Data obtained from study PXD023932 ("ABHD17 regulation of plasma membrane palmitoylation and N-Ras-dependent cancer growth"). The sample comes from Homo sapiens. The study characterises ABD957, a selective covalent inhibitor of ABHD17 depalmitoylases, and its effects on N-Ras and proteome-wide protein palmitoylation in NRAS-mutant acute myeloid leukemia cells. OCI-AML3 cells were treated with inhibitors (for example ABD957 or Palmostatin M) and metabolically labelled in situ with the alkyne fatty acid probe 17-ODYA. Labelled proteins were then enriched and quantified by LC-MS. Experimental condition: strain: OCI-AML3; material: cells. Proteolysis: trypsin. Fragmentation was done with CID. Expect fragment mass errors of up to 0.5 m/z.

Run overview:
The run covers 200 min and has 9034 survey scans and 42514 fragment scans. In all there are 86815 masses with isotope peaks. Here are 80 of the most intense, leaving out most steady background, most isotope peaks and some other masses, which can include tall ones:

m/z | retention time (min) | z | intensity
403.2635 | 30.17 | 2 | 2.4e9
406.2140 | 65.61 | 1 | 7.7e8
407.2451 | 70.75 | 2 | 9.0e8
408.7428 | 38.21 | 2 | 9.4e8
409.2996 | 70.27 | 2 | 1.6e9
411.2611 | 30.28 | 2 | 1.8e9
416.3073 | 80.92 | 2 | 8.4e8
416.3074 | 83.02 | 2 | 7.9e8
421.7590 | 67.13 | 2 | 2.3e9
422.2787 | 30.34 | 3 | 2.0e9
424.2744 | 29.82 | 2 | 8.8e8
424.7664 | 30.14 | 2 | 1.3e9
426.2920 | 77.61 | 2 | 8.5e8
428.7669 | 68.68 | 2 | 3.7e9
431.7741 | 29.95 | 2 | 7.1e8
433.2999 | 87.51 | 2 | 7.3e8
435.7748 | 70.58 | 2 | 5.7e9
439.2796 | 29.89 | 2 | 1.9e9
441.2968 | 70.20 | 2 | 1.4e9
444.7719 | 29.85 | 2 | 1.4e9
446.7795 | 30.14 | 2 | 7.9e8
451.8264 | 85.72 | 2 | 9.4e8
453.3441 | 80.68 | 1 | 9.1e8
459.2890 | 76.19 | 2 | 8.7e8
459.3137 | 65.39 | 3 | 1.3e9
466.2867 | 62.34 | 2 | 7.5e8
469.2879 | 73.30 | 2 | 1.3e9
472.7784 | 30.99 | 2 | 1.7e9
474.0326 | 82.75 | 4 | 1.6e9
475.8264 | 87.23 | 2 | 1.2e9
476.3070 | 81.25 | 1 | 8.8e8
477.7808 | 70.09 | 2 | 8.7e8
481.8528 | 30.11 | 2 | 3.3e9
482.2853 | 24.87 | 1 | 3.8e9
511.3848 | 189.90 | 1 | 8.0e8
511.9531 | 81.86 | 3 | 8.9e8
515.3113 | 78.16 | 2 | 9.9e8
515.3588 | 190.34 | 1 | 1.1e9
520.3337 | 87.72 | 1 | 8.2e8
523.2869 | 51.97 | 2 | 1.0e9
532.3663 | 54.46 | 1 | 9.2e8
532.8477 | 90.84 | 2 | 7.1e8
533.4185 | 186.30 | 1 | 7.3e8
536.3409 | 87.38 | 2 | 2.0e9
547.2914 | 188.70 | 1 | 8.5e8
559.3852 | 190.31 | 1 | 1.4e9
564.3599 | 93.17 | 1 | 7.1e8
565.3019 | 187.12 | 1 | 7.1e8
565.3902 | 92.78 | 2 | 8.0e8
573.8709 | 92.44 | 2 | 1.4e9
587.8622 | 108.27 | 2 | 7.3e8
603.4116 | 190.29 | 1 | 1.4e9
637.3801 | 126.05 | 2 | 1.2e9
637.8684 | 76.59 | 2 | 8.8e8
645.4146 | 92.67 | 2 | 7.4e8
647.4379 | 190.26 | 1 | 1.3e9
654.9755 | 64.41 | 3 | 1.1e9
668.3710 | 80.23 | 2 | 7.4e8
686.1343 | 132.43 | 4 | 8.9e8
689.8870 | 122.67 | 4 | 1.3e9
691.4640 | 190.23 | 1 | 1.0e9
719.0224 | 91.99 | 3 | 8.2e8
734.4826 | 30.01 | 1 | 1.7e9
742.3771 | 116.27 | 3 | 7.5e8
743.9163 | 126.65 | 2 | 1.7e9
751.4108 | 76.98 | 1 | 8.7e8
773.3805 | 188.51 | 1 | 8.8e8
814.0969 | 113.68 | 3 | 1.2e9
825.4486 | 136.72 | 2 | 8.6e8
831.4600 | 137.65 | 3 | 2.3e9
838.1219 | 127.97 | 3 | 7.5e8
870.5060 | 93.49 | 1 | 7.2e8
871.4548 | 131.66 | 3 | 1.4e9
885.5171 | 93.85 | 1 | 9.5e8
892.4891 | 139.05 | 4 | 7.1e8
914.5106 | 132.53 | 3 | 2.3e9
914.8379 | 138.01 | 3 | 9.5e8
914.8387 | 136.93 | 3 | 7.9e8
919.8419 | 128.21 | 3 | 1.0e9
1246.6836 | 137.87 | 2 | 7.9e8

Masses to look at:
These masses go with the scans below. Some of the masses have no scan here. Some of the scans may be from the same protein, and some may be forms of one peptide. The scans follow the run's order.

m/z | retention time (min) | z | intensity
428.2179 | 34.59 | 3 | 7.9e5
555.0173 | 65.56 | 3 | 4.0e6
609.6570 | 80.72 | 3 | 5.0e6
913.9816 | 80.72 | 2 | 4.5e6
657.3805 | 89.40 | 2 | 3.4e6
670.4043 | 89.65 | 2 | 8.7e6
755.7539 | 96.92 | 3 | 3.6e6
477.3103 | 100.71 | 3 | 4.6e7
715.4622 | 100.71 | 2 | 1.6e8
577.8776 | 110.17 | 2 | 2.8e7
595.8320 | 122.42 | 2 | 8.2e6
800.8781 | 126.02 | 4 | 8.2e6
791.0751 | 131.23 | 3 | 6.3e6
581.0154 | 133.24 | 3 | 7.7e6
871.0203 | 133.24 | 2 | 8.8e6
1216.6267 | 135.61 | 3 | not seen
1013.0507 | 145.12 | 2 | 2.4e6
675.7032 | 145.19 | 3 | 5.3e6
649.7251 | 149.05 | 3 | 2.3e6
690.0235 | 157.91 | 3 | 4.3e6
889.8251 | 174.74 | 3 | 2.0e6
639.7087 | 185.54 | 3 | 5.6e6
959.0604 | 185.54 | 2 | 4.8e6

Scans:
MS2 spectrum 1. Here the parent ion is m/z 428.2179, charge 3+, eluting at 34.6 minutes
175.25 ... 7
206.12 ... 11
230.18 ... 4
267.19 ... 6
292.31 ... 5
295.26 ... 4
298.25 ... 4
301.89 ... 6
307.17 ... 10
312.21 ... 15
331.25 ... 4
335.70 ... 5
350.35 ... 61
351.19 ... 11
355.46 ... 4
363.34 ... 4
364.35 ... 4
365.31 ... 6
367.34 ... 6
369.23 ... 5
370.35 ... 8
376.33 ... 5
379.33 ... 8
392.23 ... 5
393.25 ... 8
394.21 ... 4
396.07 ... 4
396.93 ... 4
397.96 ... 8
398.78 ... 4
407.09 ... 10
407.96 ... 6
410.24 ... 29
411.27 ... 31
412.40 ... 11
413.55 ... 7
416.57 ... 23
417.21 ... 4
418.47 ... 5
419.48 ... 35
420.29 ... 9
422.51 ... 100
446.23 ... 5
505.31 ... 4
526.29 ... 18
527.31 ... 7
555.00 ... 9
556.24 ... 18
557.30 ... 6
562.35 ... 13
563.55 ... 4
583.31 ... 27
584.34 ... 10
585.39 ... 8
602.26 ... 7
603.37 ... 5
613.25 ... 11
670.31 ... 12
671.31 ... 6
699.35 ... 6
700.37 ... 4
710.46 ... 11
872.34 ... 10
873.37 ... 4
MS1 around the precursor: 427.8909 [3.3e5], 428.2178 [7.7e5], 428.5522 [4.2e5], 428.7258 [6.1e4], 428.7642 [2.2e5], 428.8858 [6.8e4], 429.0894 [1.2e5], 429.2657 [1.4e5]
Marked peaks: prec-H2O 3+ at 422.51; y3 at 411.27; y4 at 526.29; b2 at 556.24; y2 at 312.21; b3 at 670.31; y3 2+ at 206.12; y5 at 613.25; y3 isotope at 412.40; b5 at 872.34; y5 2+ at 307.17; b7 2+ at 555.00; b1 at 393.25; b4 2+ at 379.33; y4 isotope at 527.31; y1 at 175.25; b2 isotope at 557.30; b3 isotope at 671.31; a1 at 365.31
Proposed peptide: [+229.1629]-YYNSDVHR (confidence 99%)
From: Spermidine synthase (SRM, P19623)

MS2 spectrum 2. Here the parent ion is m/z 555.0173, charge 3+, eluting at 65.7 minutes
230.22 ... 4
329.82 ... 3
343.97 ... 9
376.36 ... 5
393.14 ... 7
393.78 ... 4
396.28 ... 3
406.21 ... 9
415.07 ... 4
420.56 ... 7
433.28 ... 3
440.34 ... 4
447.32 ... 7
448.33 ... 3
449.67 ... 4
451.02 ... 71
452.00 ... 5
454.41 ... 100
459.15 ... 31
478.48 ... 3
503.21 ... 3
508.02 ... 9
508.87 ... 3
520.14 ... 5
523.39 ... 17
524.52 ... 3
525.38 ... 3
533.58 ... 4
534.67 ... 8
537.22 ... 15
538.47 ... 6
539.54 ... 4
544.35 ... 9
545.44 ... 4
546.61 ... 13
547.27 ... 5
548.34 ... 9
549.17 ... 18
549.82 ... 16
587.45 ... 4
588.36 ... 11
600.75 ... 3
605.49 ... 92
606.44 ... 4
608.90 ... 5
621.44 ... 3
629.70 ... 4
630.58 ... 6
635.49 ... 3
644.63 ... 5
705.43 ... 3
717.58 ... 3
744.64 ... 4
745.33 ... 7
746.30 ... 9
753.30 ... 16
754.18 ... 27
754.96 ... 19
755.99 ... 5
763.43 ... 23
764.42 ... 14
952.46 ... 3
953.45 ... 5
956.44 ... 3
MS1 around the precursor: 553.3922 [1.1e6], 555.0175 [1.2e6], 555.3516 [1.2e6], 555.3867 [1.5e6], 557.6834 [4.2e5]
Marked peaks: b4 2+ at 451.02; y5 at 763.43; prec-H2O 3+ at 549.17; b6-NH3 2+ or b6-H2O 2+ at 549.82; y5 isotope at 764.42; b2 2+ at 343.97; y3 at 548.34; b5 2+ at 508.02; y2 at 447.32; b7 2+ at 608.90; y1 at 376.36; b1 at 587.45
Proposed peptide: [+229.1629]-K[+229.1629]VVDNTTAK[+229.1629] (confidence 99%)
From: Ras-related protein Rab-1B (RAB1B, Q9H0U4) (or a close relative)

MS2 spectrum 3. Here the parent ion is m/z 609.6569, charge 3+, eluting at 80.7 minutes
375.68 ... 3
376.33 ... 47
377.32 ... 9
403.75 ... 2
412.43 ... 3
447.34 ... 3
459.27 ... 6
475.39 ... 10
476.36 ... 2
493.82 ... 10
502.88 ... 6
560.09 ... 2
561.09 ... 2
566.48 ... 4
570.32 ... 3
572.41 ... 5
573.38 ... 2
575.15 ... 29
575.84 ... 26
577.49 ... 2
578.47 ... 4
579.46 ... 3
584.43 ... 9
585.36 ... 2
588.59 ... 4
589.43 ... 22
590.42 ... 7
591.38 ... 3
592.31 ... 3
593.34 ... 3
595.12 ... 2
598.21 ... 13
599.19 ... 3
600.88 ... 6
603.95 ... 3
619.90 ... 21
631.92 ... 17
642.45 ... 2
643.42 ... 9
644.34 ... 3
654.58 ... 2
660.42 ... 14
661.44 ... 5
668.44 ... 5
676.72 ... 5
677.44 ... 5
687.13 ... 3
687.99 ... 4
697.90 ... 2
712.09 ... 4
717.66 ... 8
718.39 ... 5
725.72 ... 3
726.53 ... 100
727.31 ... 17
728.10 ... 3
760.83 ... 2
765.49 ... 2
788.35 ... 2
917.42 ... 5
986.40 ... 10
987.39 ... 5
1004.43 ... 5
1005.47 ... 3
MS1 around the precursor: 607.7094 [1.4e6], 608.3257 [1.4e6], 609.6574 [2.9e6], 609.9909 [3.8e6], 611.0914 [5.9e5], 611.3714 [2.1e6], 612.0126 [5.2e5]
Marked peaks: b11 2+ at 726.53; y1 at 376.33; y3 at 589.43; b9 2+ at 619.90; y4 or b4 at 660.42; b7-H2O 2+ at 493.82; y2 at 475.39; b7-H2O at 986.40; y4-NH3 at 643.42; y1 isotope at 377.32; b8 2+ or y8 2+ at 584.43; b11-H2O 2+ at 717.66; y3 isotope at 590.42; b7 at 1004.43; y3-NH3 at 572.41; b7-H2O isotope at 987.39; b6 at 917.42; y4-NH3 isotope at 644.34; b7 isotope at 1005.47; y3-NH3 isotope at 573.38; y2 isotope at 476.36; b5 at 788.35
Proposed peptide: [+229.1629]-DVTDQESYANVK[+229.1629] (confidence 99%)
From: Ras-related protein Rab-1B (RAB1B, Q9H0U4) (or a close relative)

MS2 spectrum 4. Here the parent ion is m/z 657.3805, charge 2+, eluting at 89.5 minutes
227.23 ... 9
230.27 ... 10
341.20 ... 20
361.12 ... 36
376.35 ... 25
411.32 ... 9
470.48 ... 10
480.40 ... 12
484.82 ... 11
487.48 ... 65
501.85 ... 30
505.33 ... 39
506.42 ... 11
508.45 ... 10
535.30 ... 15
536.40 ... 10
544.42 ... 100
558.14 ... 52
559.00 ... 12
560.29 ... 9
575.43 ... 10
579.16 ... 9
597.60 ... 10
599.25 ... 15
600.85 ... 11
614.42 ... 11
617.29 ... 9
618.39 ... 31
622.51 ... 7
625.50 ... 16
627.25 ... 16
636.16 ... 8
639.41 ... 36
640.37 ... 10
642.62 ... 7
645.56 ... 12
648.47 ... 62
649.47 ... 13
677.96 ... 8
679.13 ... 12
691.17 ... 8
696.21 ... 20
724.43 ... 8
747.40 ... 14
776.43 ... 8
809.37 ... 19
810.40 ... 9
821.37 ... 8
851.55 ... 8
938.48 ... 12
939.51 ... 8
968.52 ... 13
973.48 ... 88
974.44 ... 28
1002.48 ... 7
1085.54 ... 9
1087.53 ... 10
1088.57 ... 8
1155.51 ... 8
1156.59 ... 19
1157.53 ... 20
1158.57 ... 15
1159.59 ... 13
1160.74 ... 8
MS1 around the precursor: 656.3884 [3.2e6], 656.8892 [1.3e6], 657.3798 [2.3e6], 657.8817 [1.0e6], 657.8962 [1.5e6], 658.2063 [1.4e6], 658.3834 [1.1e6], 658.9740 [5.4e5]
Marked peaks: y7 2+ at 544.42; y6 at 973.48; y6 2+ at 487.48; prec-H2O 2+ at 648.47; y2 at 505.33; y3 at 618.39; y6 isotope at 974.44; y1 at 376.35; b6 at 696.21; b3 at 341.20; b7 at 809.37; y4 at 747.40; b8 at 938.48; y2 isotope at 506.42; y8 2+ at 600.85; y7 at 1087.53; b7 isotope at 810.40; b2 at 227.23; b8 isotope at 939.51; y7 isotope at 1088.57
Proposed peptide: ILNPEEIEK[+229.1629] (confidence 99%)
From: Proteasome subunit alpha type-7 (PSMA7, O14818)

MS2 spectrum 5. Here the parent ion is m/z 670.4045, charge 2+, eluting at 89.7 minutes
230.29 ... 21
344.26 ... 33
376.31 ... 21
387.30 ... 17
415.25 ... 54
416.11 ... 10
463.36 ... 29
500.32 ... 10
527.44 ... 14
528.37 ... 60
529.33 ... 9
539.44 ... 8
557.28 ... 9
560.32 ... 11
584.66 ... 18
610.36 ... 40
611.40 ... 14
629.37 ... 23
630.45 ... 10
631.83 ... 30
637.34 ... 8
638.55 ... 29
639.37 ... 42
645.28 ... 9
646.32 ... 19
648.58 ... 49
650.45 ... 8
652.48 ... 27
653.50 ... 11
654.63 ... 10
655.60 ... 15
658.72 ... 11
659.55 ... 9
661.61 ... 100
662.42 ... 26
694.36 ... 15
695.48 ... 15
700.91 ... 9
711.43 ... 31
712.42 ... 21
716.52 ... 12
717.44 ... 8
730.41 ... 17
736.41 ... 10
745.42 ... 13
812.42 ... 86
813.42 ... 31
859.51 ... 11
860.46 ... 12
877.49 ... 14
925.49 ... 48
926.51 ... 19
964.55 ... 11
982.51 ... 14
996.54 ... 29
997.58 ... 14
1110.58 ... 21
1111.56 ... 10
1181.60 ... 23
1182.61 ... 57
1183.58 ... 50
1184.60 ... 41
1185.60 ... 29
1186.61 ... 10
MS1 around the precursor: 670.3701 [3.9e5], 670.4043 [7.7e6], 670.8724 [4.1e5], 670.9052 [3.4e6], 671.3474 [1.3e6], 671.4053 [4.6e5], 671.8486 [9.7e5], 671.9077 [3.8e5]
Marked peaks: prec-H2O 2+ at 661.61; y5 at 812.42; b3 at 528.37; b2 at 415.25; y6 at 925.49; y3 at 610.36; b1 at 344.26; y4 at 711.43; y5 isotope at 813.42; y7 at 996.54; y2 at 463.36; b4 at 629.37; y1 at 376.31; y6 isotope at 926.51; b5 at 730.41; a2 at 387.30; y4-NH3 at 694.36; y7 isotope at 997.58; b6 at 877.49; b6-NH3 at 860.46; b7 at 964.55; b6-H2O at 859.51; b2 isotope at 416.11; b4 isotope at 630.45; a3 at 500.32; b3 isotope at 529.33
Proposed peptide: [+229.1629]-NAITTFSK[+229.1629] (confidence 99%)
From: Toll-like receptor 2 (TLR2, O60603)

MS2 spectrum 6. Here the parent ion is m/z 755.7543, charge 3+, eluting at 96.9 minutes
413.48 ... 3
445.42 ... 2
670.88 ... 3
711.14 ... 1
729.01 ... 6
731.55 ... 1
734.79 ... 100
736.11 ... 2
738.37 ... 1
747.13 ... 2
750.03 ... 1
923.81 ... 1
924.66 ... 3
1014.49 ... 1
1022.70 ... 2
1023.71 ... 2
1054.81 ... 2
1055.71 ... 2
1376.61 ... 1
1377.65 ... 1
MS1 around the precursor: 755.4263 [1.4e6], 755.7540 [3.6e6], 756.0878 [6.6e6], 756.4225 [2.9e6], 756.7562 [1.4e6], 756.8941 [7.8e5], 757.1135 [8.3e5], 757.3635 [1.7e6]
Marked peaks: b10 isotope at 1377.65; b10 at 1376.61
Proposed peptide: [+229.1629]-SLVNQQSFQDIK[+229.1629]PM[+15.9949]R (confidence 50%); else something else (confidence 50%)
From: Ras-related protein Rap-2b (RAP2B, P61225) (or a close relative), if the peptide is right

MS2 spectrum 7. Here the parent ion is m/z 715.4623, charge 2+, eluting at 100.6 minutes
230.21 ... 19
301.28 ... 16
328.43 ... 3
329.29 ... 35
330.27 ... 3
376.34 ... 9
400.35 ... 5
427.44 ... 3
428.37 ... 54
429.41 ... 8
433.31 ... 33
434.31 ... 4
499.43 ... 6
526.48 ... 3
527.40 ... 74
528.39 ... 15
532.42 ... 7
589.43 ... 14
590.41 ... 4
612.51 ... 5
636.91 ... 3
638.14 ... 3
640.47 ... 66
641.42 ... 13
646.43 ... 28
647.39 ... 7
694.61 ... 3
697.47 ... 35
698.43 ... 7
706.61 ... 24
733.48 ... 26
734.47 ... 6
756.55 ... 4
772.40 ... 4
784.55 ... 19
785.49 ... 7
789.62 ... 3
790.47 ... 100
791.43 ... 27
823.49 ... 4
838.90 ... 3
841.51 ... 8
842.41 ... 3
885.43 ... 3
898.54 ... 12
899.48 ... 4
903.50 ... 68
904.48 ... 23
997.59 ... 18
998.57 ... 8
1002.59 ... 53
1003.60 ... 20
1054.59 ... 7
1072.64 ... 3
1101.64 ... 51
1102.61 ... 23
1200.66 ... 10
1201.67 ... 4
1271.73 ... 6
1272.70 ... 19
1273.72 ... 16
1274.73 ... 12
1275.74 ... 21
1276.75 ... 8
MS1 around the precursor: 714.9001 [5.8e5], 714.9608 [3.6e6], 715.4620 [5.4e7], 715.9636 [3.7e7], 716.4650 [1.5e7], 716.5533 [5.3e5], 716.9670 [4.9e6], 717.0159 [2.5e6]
Marked peaks: y7 at 790.47; b3 at 527.40; y8 at 903.50; b4 at 640.47; b2 at 428.37; y9 at 1002.59; y10 at 1101.64; b1 at 329.29; b5 at 697.47; y2 at 433.31; y5 at 646.43; y7 isotope at 791.43; y6 at 733.48; prec-H2O 2+ at 706.61; y10 isotope at 1102.61; y8 isotope at 904.48; y9 isotope at 1003.60; b6 at 784.55; b9 at 997.59; a1 at 301.28; b3 isotope at 528.39; y4 at 589.43; b4 isotope at 641.42; b8 at 898.54; y1 at 376.34; b7 at 841.51; b2 isotope at 429.41; b9 isotope at 998.57; y3 at 532.42; y5 isotope at 647.39; b5 isotope at 698.43; b10 at 1054.59; b6 isotope at 785.49; a3 at 499.43; y6 isotope at 734.47; a2 at 400.35; a4 at 612.51; b8 isotope at 899.48; b7-H2O at 823.49; y2 isotope at 434.31; y7-H2O at 772.40; a6 at 756.55; y4 isotope at 590.41; b7 isotope at 842.41
Proposed peptide: [+229.1629]-VVVLGSGGVGK[+229.1629] (confidence 99%)
From: Ras-related protein Rap-2b (RAP2B, P61225) (or a close relative)

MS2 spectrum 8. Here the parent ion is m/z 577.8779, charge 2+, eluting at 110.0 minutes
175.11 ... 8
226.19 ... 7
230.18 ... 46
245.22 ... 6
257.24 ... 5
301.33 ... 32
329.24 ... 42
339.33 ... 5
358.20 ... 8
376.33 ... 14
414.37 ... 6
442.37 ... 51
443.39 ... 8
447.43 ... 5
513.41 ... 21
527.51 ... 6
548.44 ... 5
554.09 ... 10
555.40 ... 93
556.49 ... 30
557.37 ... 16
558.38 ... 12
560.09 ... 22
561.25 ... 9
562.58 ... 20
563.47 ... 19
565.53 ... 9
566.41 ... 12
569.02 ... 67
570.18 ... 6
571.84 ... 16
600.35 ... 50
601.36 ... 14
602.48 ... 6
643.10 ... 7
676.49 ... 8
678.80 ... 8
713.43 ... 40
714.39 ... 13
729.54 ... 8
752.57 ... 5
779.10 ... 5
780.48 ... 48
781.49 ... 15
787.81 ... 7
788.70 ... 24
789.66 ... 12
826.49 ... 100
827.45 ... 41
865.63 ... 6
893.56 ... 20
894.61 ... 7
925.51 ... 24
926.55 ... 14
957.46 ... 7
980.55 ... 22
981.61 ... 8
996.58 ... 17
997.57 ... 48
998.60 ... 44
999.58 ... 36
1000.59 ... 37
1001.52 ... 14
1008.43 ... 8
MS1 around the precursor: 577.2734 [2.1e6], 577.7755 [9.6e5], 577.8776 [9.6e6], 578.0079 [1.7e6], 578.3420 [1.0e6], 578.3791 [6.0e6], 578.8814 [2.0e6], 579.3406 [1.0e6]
Marked peaks: y7 at 826.49; b3 at 555.40; prec-H2O 2+ at 569.02; b2 at 442.37; y5 at 600.35; b5 at 780.48; b1 at 329.24; y7 isotope at 827.45; y6 at 713.43; a1 at 301.33; b3 isotope at 556.49; b7 at 980.55; b6 at 893.56; b5 isotope at 781.49; y5 isotope at 601.36; y6 isotope at 714.39; y1 at 175.11; y3-NH3 at 358.20; b2 isotope at 443.39; b7 isotope at 981.61; b6 isotope at 894.61; a6 at 865.63; a2 at 414.37; y2-NH3 at 245.22; a3 at 527.51; a5 at 752.57
Proposed peptide: [+229.1629]-VILPQLSR (confidence 99%)
From: Leukocyte antigen CD37 (CD37, P11049)

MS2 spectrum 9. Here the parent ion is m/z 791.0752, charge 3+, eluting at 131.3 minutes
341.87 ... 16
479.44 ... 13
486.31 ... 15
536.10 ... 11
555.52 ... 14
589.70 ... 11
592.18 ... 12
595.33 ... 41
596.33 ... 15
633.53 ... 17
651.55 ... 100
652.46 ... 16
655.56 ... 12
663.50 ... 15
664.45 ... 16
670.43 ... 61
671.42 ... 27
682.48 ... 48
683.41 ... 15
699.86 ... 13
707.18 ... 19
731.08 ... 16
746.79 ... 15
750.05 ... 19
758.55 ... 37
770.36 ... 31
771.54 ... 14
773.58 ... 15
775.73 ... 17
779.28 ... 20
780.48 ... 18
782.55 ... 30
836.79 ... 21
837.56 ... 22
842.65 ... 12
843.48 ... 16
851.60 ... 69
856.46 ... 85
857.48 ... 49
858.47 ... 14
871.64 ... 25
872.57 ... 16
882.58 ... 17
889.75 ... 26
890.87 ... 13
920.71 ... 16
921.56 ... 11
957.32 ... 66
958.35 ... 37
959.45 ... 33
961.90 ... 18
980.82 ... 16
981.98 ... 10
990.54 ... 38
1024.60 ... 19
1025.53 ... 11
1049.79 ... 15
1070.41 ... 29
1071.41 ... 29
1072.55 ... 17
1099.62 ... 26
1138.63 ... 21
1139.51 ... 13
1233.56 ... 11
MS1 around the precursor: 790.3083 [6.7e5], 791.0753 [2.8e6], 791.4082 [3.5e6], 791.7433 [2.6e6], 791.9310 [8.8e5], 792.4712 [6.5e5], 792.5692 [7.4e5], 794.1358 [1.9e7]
Marked peaks: b9 2+ at 651.55; b5 at 856.46; y14 2+ at 851.60; y8 at 957.32; b4 at 670.43; b5 isotope at 857.48; y6 at 682.48; y5 at 595.33; y8 isotope at 958.35; y13 2+ at 758.55; y9 at 1070.41; b4 isotope at 671.42; b8 at 1138.63; b7 at 1024.60; y6 2+ at 341.87; y6 isotope at 683.41; y5 isotope at 596.33; b16 2+ at 1049.79; b3 at 555.52; b8 isotope at 1139.51; y8 2+ at 479.44; y10 at 1233.56; b7 isotope at 1025.53
Proposed peptide: [+229.1629]-VLIDWPANYLC[+57.0215]DSPSHVR (confidence 99%)
From: Toll-like receptor 2 (TLR2, O60603)

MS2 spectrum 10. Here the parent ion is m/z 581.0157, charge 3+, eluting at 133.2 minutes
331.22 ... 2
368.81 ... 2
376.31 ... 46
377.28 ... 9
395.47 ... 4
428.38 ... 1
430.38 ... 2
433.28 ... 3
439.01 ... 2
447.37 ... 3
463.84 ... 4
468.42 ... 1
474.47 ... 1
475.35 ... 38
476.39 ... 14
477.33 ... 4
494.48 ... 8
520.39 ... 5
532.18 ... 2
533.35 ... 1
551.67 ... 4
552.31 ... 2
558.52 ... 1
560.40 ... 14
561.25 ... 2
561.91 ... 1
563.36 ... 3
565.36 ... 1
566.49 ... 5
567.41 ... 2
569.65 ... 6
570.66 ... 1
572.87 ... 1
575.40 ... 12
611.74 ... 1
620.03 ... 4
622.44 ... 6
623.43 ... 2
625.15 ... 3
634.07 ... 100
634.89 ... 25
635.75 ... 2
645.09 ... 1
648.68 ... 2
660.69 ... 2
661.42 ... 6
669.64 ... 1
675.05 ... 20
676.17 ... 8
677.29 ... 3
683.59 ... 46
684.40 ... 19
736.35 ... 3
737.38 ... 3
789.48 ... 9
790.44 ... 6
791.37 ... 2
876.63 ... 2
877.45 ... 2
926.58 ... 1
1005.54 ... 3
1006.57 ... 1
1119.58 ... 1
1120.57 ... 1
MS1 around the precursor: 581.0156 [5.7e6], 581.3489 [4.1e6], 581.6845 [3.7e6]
Marked peaks: b9 2+ at 634.07; y1 at 376.31; b10 2+ at 683.59; y2 at 475.35; y2 isotope at 476.39; b8 2+ at 560.40; prec-H2O 3+ at 575.40; y1 isotope at 377.28; b5 at 789.48; b5 isotope at 790.44; y3 at 622.44; b5 2+ at 395.47; y4 at 736.35; y5 2+ at 433.28; b7 at 1005.54; b6 at 876.63; b2 at 430.38; b6 2+ at 439.01; y3 isotope at 623.43; b1 at 331.22; b8 at 1119.58; b7 isotope at 1006.57; b8 isotope at 1120.57
Proposed peptide: [+229.1629]-TVFVLSENFVK[+229.1629] (confidence 99%)
From: Toll-like receptor 2 (TLR2, O60603)

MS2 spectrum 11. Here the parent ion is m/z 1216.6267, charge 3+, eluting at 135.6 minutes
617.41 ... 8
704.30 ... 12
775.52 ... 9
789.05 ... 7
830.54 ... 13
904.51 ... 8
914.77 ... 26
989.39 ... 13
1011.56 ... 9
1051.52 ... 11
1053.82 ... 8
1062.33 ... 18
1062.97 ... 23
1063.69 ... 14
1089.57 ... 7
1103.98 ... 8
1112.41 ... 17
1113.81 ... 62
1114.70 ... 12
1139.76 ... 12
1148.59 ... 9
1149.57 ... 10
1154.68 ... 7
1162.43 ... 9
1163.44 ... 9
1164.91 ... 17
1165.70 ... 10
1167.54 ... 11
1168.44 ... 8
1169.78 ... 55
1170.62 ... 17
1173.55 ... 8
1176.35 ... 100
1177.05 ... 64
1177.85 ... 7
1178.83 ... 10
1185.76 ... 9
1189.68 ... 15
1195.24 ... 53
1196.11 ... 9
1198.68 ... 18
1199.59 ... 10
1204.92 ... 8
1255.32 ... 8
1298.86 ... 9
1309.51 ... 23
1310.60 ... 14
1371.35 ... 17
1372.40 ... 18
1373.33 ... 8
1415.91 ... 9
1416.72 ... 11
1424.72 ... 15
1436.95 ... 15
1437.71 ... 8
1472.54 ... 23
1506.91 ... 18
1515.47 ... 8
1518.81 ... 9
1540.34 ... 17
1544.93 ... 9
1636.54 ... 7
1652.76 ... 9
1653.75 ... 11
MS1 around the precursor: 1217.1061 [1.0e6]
Marked peaks: b20 2+ at 1169.78; b26 2+ at 1472.54; b18 2+ at 1062.97; b24 2+ at 1372.40; b19 2+ at 1112.41; b25 2+ at 1436.95; y12 at 1424.72; y5 at 704.30; y25 2+ at 1416.72; y8 at 1051.52; y14 isotope at 1653.75; y6 at 775.52; b8 at 1011.56; b9 at 1148.59; b23 2+ or b11-H2O at 1298.86; y14 at 1652.76; b22 2+ at 1255.32; y7 at 904.51; y4 at 617.41; b30 2+ at 1636.54; b13 2+ at 789.05
Proposed peptide: [+229.1629]-LVSQTGPVHAPIFTMSVEVDGNSFEASGPSK[+229.1629] selected as M+1 (confidence 25%); else [+229.1629]-LVSQ[+0.9840]TGPVHAPIFTMSVEVDGNSFEASGPSK[+229.1629] (confidence 25%); else [+229.1629]-LVSQTGPVHAPIFTMSVEVDGN[+0.9840]SFEASGPSK[+229.1629] (confidence 10%); else something else (confidence 40%)
From: Interleukin enhancer-binding factor 3 (ILF3, Q12906), if the peptide is right

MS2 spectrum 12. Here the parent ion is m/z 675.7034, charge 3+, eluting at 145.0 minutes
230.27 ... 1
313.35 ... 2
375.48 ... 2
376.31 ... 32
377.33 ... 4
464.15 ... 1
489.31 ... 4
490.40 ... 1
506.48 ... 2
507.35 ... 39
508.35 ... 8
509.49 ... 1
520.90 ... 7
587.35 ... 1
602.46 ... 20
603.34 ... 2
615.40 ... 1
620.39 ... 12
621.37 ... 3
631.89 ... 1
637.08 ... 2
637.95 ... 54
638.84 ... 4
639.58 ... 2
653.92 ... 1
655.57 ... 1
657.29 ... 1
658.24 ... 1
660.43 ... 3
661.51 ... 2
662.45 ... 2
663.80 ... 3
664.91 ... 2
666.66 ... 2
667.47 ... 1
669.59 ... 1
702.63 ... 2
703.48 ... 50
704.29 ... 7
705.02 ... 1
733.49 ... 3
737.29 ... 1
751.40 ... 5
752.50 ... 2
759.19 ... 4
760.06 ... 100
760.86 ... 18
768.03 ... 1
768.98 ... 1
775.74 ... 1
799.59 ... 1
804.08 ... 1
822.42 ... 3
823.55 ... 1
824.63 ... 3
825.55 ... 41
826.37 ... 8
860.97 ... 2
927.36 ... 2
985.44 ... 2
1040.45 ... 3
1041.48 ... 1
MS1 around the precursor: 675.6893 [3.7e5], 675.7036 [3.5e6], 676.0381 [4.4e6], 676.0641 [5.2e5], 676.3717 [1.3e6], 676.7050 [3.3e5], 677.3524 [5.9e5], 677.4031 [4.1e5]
Marked peaks: b14 2+ at 760.06; b12 2+ at 637.95; b13 2+ at 703.48; b15 2+ at 825.55; y2 at 507.35; y1 at 376.31; b11 2+ at 602.46; y3 at 620.39; y2 isotope at 508.35; b10 2+ at 520.90; y4 at 751.40; y1 isotope at 377.33; y2-H2O at 489.31; b10 at 1040.45; y5 at 822.42; y3 isotope at 621.37; y4-H2O at 733.49; y10-H2O 2+ at 662.45; y4 isotope at 752.50; y2-H2O isotope at 490.40; b10 isotope at 1041.48; y5 isotope at 823.55
Proposed peptide: [+229.1629]-AGTAGPGDALYAMLMK[+229.1629] (confidence 99%)
From: Tumor necrosis factor receptor superfamily member 10A (TNFRSF10A, O00220)

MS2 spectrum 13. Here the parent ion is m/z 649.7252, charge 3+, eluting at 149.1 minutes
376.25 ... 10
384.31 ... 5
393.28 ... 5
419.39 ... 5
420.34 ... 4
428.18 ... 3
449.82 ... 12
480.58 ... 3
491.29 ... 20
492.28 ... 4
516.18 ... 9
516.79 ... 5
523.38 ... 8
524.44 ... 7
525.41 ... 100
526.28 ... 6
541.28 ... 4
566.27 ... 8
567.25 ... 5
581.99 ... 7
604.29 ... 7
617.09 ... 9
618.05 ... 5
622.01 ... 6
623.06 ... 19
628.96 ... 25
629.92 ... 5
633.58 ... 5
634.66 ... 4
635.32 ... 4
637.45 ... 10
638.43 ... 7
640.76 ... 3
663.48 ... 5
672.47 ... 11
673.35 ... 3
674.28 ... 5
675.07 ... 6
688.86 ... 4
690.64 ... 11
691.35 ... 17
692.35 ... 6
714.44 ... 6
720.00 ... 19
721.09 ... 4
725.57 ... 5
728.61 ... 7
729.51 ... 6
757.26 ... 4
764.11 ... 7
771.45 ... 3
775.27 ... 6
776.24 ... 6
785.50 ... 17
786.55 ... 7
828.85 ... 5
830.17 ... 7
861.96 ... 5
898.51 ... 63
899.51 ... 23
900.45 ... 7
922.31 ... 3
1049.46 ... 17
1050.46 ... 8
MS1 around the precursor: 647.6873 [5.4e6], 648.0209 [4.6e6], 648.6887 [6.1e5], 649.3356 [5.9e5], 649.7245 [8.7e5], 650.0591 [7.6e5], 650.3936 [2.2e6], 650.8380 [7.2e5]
Marked peaks: y7 2+ at 525.41; b6 at 898.51; b9 2+ at 628.96; b6 isotope at 899.51; y2 at 491.29; b11-H2O 2+ at 720.00; y4 at 691.35; y7 at 1049.46; b5 at 785.50; b6 2+ at 449.82; b4 or b10 2+ at 672.47; y1 at 376.25; y7 isotope at 1050.46; y3 at 604.29; y8 2+ at 581.99; y4 isotope at 692.35; y2 isotope at 492.28; y10 2+ at 688.86
Proposed peptide: [+229.1629]-ELVTIIPNFSLDK[+229.1629] (confidence 99%)
From: DNA replication complex GINS protein PSF2 (GINS2, Q9Y248)

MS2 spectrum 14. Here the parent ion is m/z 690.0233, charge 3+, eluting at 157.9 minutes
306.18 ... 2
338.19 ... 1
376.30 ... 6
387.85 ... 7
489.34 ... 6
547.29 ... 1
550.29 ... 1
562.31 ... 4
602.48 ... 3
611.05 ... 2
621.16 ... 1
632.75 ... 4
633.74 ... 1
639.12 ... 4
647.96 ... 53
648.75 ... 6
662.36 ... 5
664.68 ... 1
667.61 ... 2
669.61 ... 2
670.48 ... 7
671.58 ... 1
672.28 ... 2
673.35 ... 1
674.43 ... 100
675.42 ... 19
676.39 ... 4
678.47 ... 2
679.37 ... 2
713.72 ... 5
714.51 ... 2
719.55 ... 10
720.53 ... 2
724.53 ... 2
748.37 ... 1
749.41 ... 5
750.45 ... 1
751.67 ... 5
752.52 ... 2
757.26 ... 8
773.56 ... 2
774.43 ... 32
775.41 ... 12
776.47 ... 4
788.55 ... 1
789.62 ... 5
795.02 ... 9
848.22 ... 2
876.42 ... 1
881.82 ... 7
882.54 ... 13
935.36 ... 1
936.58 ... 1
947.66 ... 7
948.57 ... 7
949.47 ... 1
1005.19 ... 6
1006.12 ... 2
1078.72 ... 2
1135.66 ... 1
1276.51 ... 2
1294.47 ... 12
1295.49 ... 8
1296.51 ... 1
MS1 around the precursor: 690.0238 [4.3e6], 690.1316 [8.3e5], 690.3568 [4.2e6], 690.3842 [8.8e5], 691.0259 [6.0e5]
Marked peaks: y10 2+ at 647.96; b5 at 774.43; b5 isotope at 775.41; y10 at 1294.47; y10 isotope at 1295.49; b14 2+ at 947.66; y5 at 662.36; b3 at 562.31; y6 at 848.22; y2 at 306.18; b9 2+ at 611.05
Proposed peptide: [+229.1629]-FANIVPFDSWDQLMR (confidence 99%)
From: Tumor necrosis factor receptor superfamily member 10A (TNFRSF10A, O00220)

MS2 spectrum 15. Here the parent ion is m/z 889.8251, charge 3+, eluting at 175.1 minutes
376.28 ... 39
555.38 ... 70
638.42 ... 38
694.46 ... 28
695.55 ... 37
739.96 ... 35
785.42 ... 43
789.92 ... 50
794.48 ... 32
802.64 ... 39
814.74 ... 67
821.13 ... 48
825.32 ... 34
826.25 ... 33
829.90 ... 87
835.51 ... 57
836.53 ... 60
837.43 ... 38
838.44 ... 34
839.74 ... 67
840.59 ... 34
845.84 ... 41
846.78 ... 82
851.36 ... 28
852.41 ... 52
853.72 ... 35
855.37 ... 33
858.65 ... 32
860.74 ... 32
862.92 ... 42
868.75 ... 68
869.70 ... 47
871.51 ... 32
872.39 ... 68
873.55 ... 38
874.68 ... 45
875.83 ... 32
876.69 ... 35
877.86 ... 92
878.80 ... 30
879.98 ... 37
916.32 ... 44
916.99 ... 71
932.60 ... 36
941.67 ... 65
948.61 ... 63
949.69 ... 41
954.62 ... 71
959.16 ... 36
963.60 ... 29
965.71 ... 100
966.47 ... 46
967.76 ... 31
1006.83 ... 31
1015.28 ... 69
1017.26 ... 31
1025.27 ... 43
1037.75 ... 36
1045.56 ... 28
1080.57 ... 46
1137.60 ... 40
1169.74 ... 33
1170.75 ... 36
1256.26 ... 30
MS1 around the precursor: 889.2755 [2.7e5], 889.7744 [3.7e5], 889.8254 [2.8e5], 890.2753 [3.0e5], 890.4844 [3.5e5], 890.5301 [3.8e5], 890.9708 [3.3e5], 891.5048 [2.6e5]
Marked peaks: b8 at 965.71; b3 at 555.38; b17 2+ at 1015.28; b16 2+ at 941.67; b9 at 1080.57; y4 at 785.42; y1 at 376.28; y3 at 638.42; y15-H2O 2+ at 963.60; y12 2+ at 851.36; y6 at 1045.56
Proposed peptide: [+229.1629]-LLVPANGADPTETLM[+15.9949]LFFDK[+229.1629] selected as M+1 (confidence 90%)
From: Tumor necrosis factor receptor superfamily member 10A (TNFRSF10A, O00220)

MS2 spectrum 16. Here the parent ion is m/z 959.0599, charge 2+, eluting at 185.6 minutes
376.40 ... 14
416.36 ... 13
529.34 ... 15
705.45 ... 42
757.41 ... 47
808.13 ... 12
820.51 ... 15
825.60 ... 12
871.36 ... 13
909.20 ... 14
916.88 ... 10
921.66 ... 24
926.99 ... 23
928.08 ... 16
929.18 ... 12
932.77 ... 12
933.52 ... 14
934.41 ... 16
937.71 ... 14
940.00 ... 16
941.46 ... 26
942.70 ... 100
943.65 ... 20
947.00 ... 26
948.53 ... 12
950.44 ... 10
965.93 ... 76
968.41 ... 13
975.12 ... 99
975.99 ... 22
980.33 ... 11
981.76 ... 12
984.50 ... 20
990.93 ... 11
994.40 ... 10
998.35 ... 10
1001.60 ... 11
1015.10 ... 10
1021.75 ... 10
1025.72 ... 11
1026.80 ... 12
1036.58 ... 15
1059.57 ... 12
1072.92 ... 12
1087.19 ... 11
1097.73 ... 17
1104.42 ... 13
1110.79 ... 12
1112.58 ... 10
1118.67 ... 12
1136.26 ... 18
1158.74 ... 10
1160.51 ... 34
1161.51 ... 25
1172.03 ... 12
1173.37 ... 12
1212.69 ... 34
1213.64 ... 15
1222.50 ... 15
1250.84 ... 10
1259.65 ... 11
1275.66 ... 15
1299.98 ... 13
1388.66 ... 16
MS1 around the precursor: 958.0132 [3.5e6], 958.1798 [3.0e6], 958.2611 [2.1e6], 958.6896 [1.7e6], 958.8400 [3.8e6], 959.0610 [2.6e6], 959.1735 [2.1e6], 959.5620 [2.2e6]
Marked peaks: b4 at 757.41; y4 at 705.45; b8 at 1212.69; y8 at 1160.51; y8 isotope at 1161.51; b6 at 984.50; b7 at 1097.73; y10 at 1388.66; y5 at 820.51; b2 at 529.34; b8 isotope at 1213.64; y9 at 1275.66; y6 at 933.52; y1 at 376.40; b1 at 416.36; b5 at 871.36
Proposed peptide: [+229.1629]-WIIDNIIDSIEK[+229.1629] (confidence 99%)
From: Toll-like receptor 2 (TLR2, O60603)

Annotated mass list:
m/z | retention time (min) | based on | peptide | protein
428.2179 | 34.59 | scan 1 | [+229.1629]-YYNSDVHR | SRM
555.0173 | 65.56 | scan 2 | [+229.1629]-K[+229.1629]VVDNTTAK[+229.1629] | RAB1B (or a close relative)
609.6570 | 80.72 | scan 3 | [+229.1629]-DVTDQESYANVK[+229.1629] | RAB1B (or a close relative)
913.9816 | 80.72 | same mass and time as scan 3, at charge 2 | [+229.1629]-DVTDQESYANVK[+229.1629] | RAB1B (or a close relative)
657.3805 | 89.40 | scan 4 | ILNPEEIEK[+229.1629] | PSMA7
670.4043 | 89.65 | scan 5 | [+229.1629]-NAITTFSK[+229.1629] | TLR2
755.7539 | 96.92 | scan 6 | [+229.1629]-SLVNQQSFQDIK[+229.1629]PM[+15.9949]R (uncertain) | RAP2B (or a close relative), if the peptide is right
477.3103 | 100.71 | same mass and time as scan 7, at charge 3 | [+229.1629]-VVVLGSGGVGK[+229.1629] | RAP2B (or a close relative)
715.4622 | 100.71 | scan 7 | [+229.1629]-VVVLGSGGVGK[+229.1629] | RAP2B (or a close relative)
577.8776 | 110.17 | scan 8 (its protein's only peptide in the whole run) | [+229.1629]-VILPQLSR | CD37 (rests on one peptide)
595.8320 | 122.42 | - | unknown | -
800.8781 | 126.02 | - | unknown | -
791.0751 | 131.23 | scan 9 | [+229.1629]-VLIDWPANYLC[+57.0215]DSPSHVR | TLR2
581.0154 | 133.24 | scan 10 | [+229.1629]-TVFVLSENFVK[+229.1629] | TLR2
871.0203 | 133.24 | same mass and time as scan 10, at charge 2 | [+229.1629]-TVFVLSENFVK[+229.1629] | TLR2
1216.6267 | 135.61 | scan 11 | [+229.1629]-LVSQTGPVHAPIFTMSVEVDGNSFEASGPSK[+229.1629] selected as M+1 (only a guess) | ILF3, if the peptide is right
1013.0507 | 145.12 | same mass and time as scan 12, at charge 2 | [+229.1629]-AGTAGPGDALYAMLMK[+229.1629] | TNFRSF10A
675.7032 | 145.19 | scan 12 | [+229.1629]-AGTAGPGDALYAMLMK[+229.1629] | TNFRSF10A
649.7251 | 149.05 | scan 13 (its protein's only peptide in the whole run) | [+229.1629]-ELVTIIPNFSLDK[+229.1629] | GINS2 (rests on one peptide)
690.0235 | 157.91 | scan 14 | [+229.1629]-FANIVPFDSWDQLMR | TNFRSF10A
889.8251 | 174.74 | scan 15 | [+229.1629]-LLVPANGADPTETLM[+15.9949]LFFDK[+229.1629] selected as M+1 | TNFRSF10A
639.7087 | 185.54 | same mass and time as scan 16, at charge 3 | [+229.1629]-WIIDNIIDSIEK[+229.1629] | TLR2
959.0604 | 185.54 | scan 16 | [+229.1629]-WIIDNIIDSIEK[+229.1629] | TLR2

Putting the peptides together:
- Scans 2 and 3: 2 peptides of Ras-related protein Rab-1B (RAB1B, Q9H0U4). These scans cover residues 89-100 and 129-137 of its 201 residues. Each could also come from a close relative.
- Scans 5, 9, 10 and 16: 4 peptides of Toll-like receptor 2 (TLR2, O60603). These scans cover residues 509-516, 554-571, 684-695 and 699-709 of its 784 residues.
- Scans 12, 14 and 15: 3 peptides of Tumor necrosis factor receptor superfamily member 10A (TNFRSF10A, O00220). These scans cover residues 351-385 and 399-414 of its 468 residues.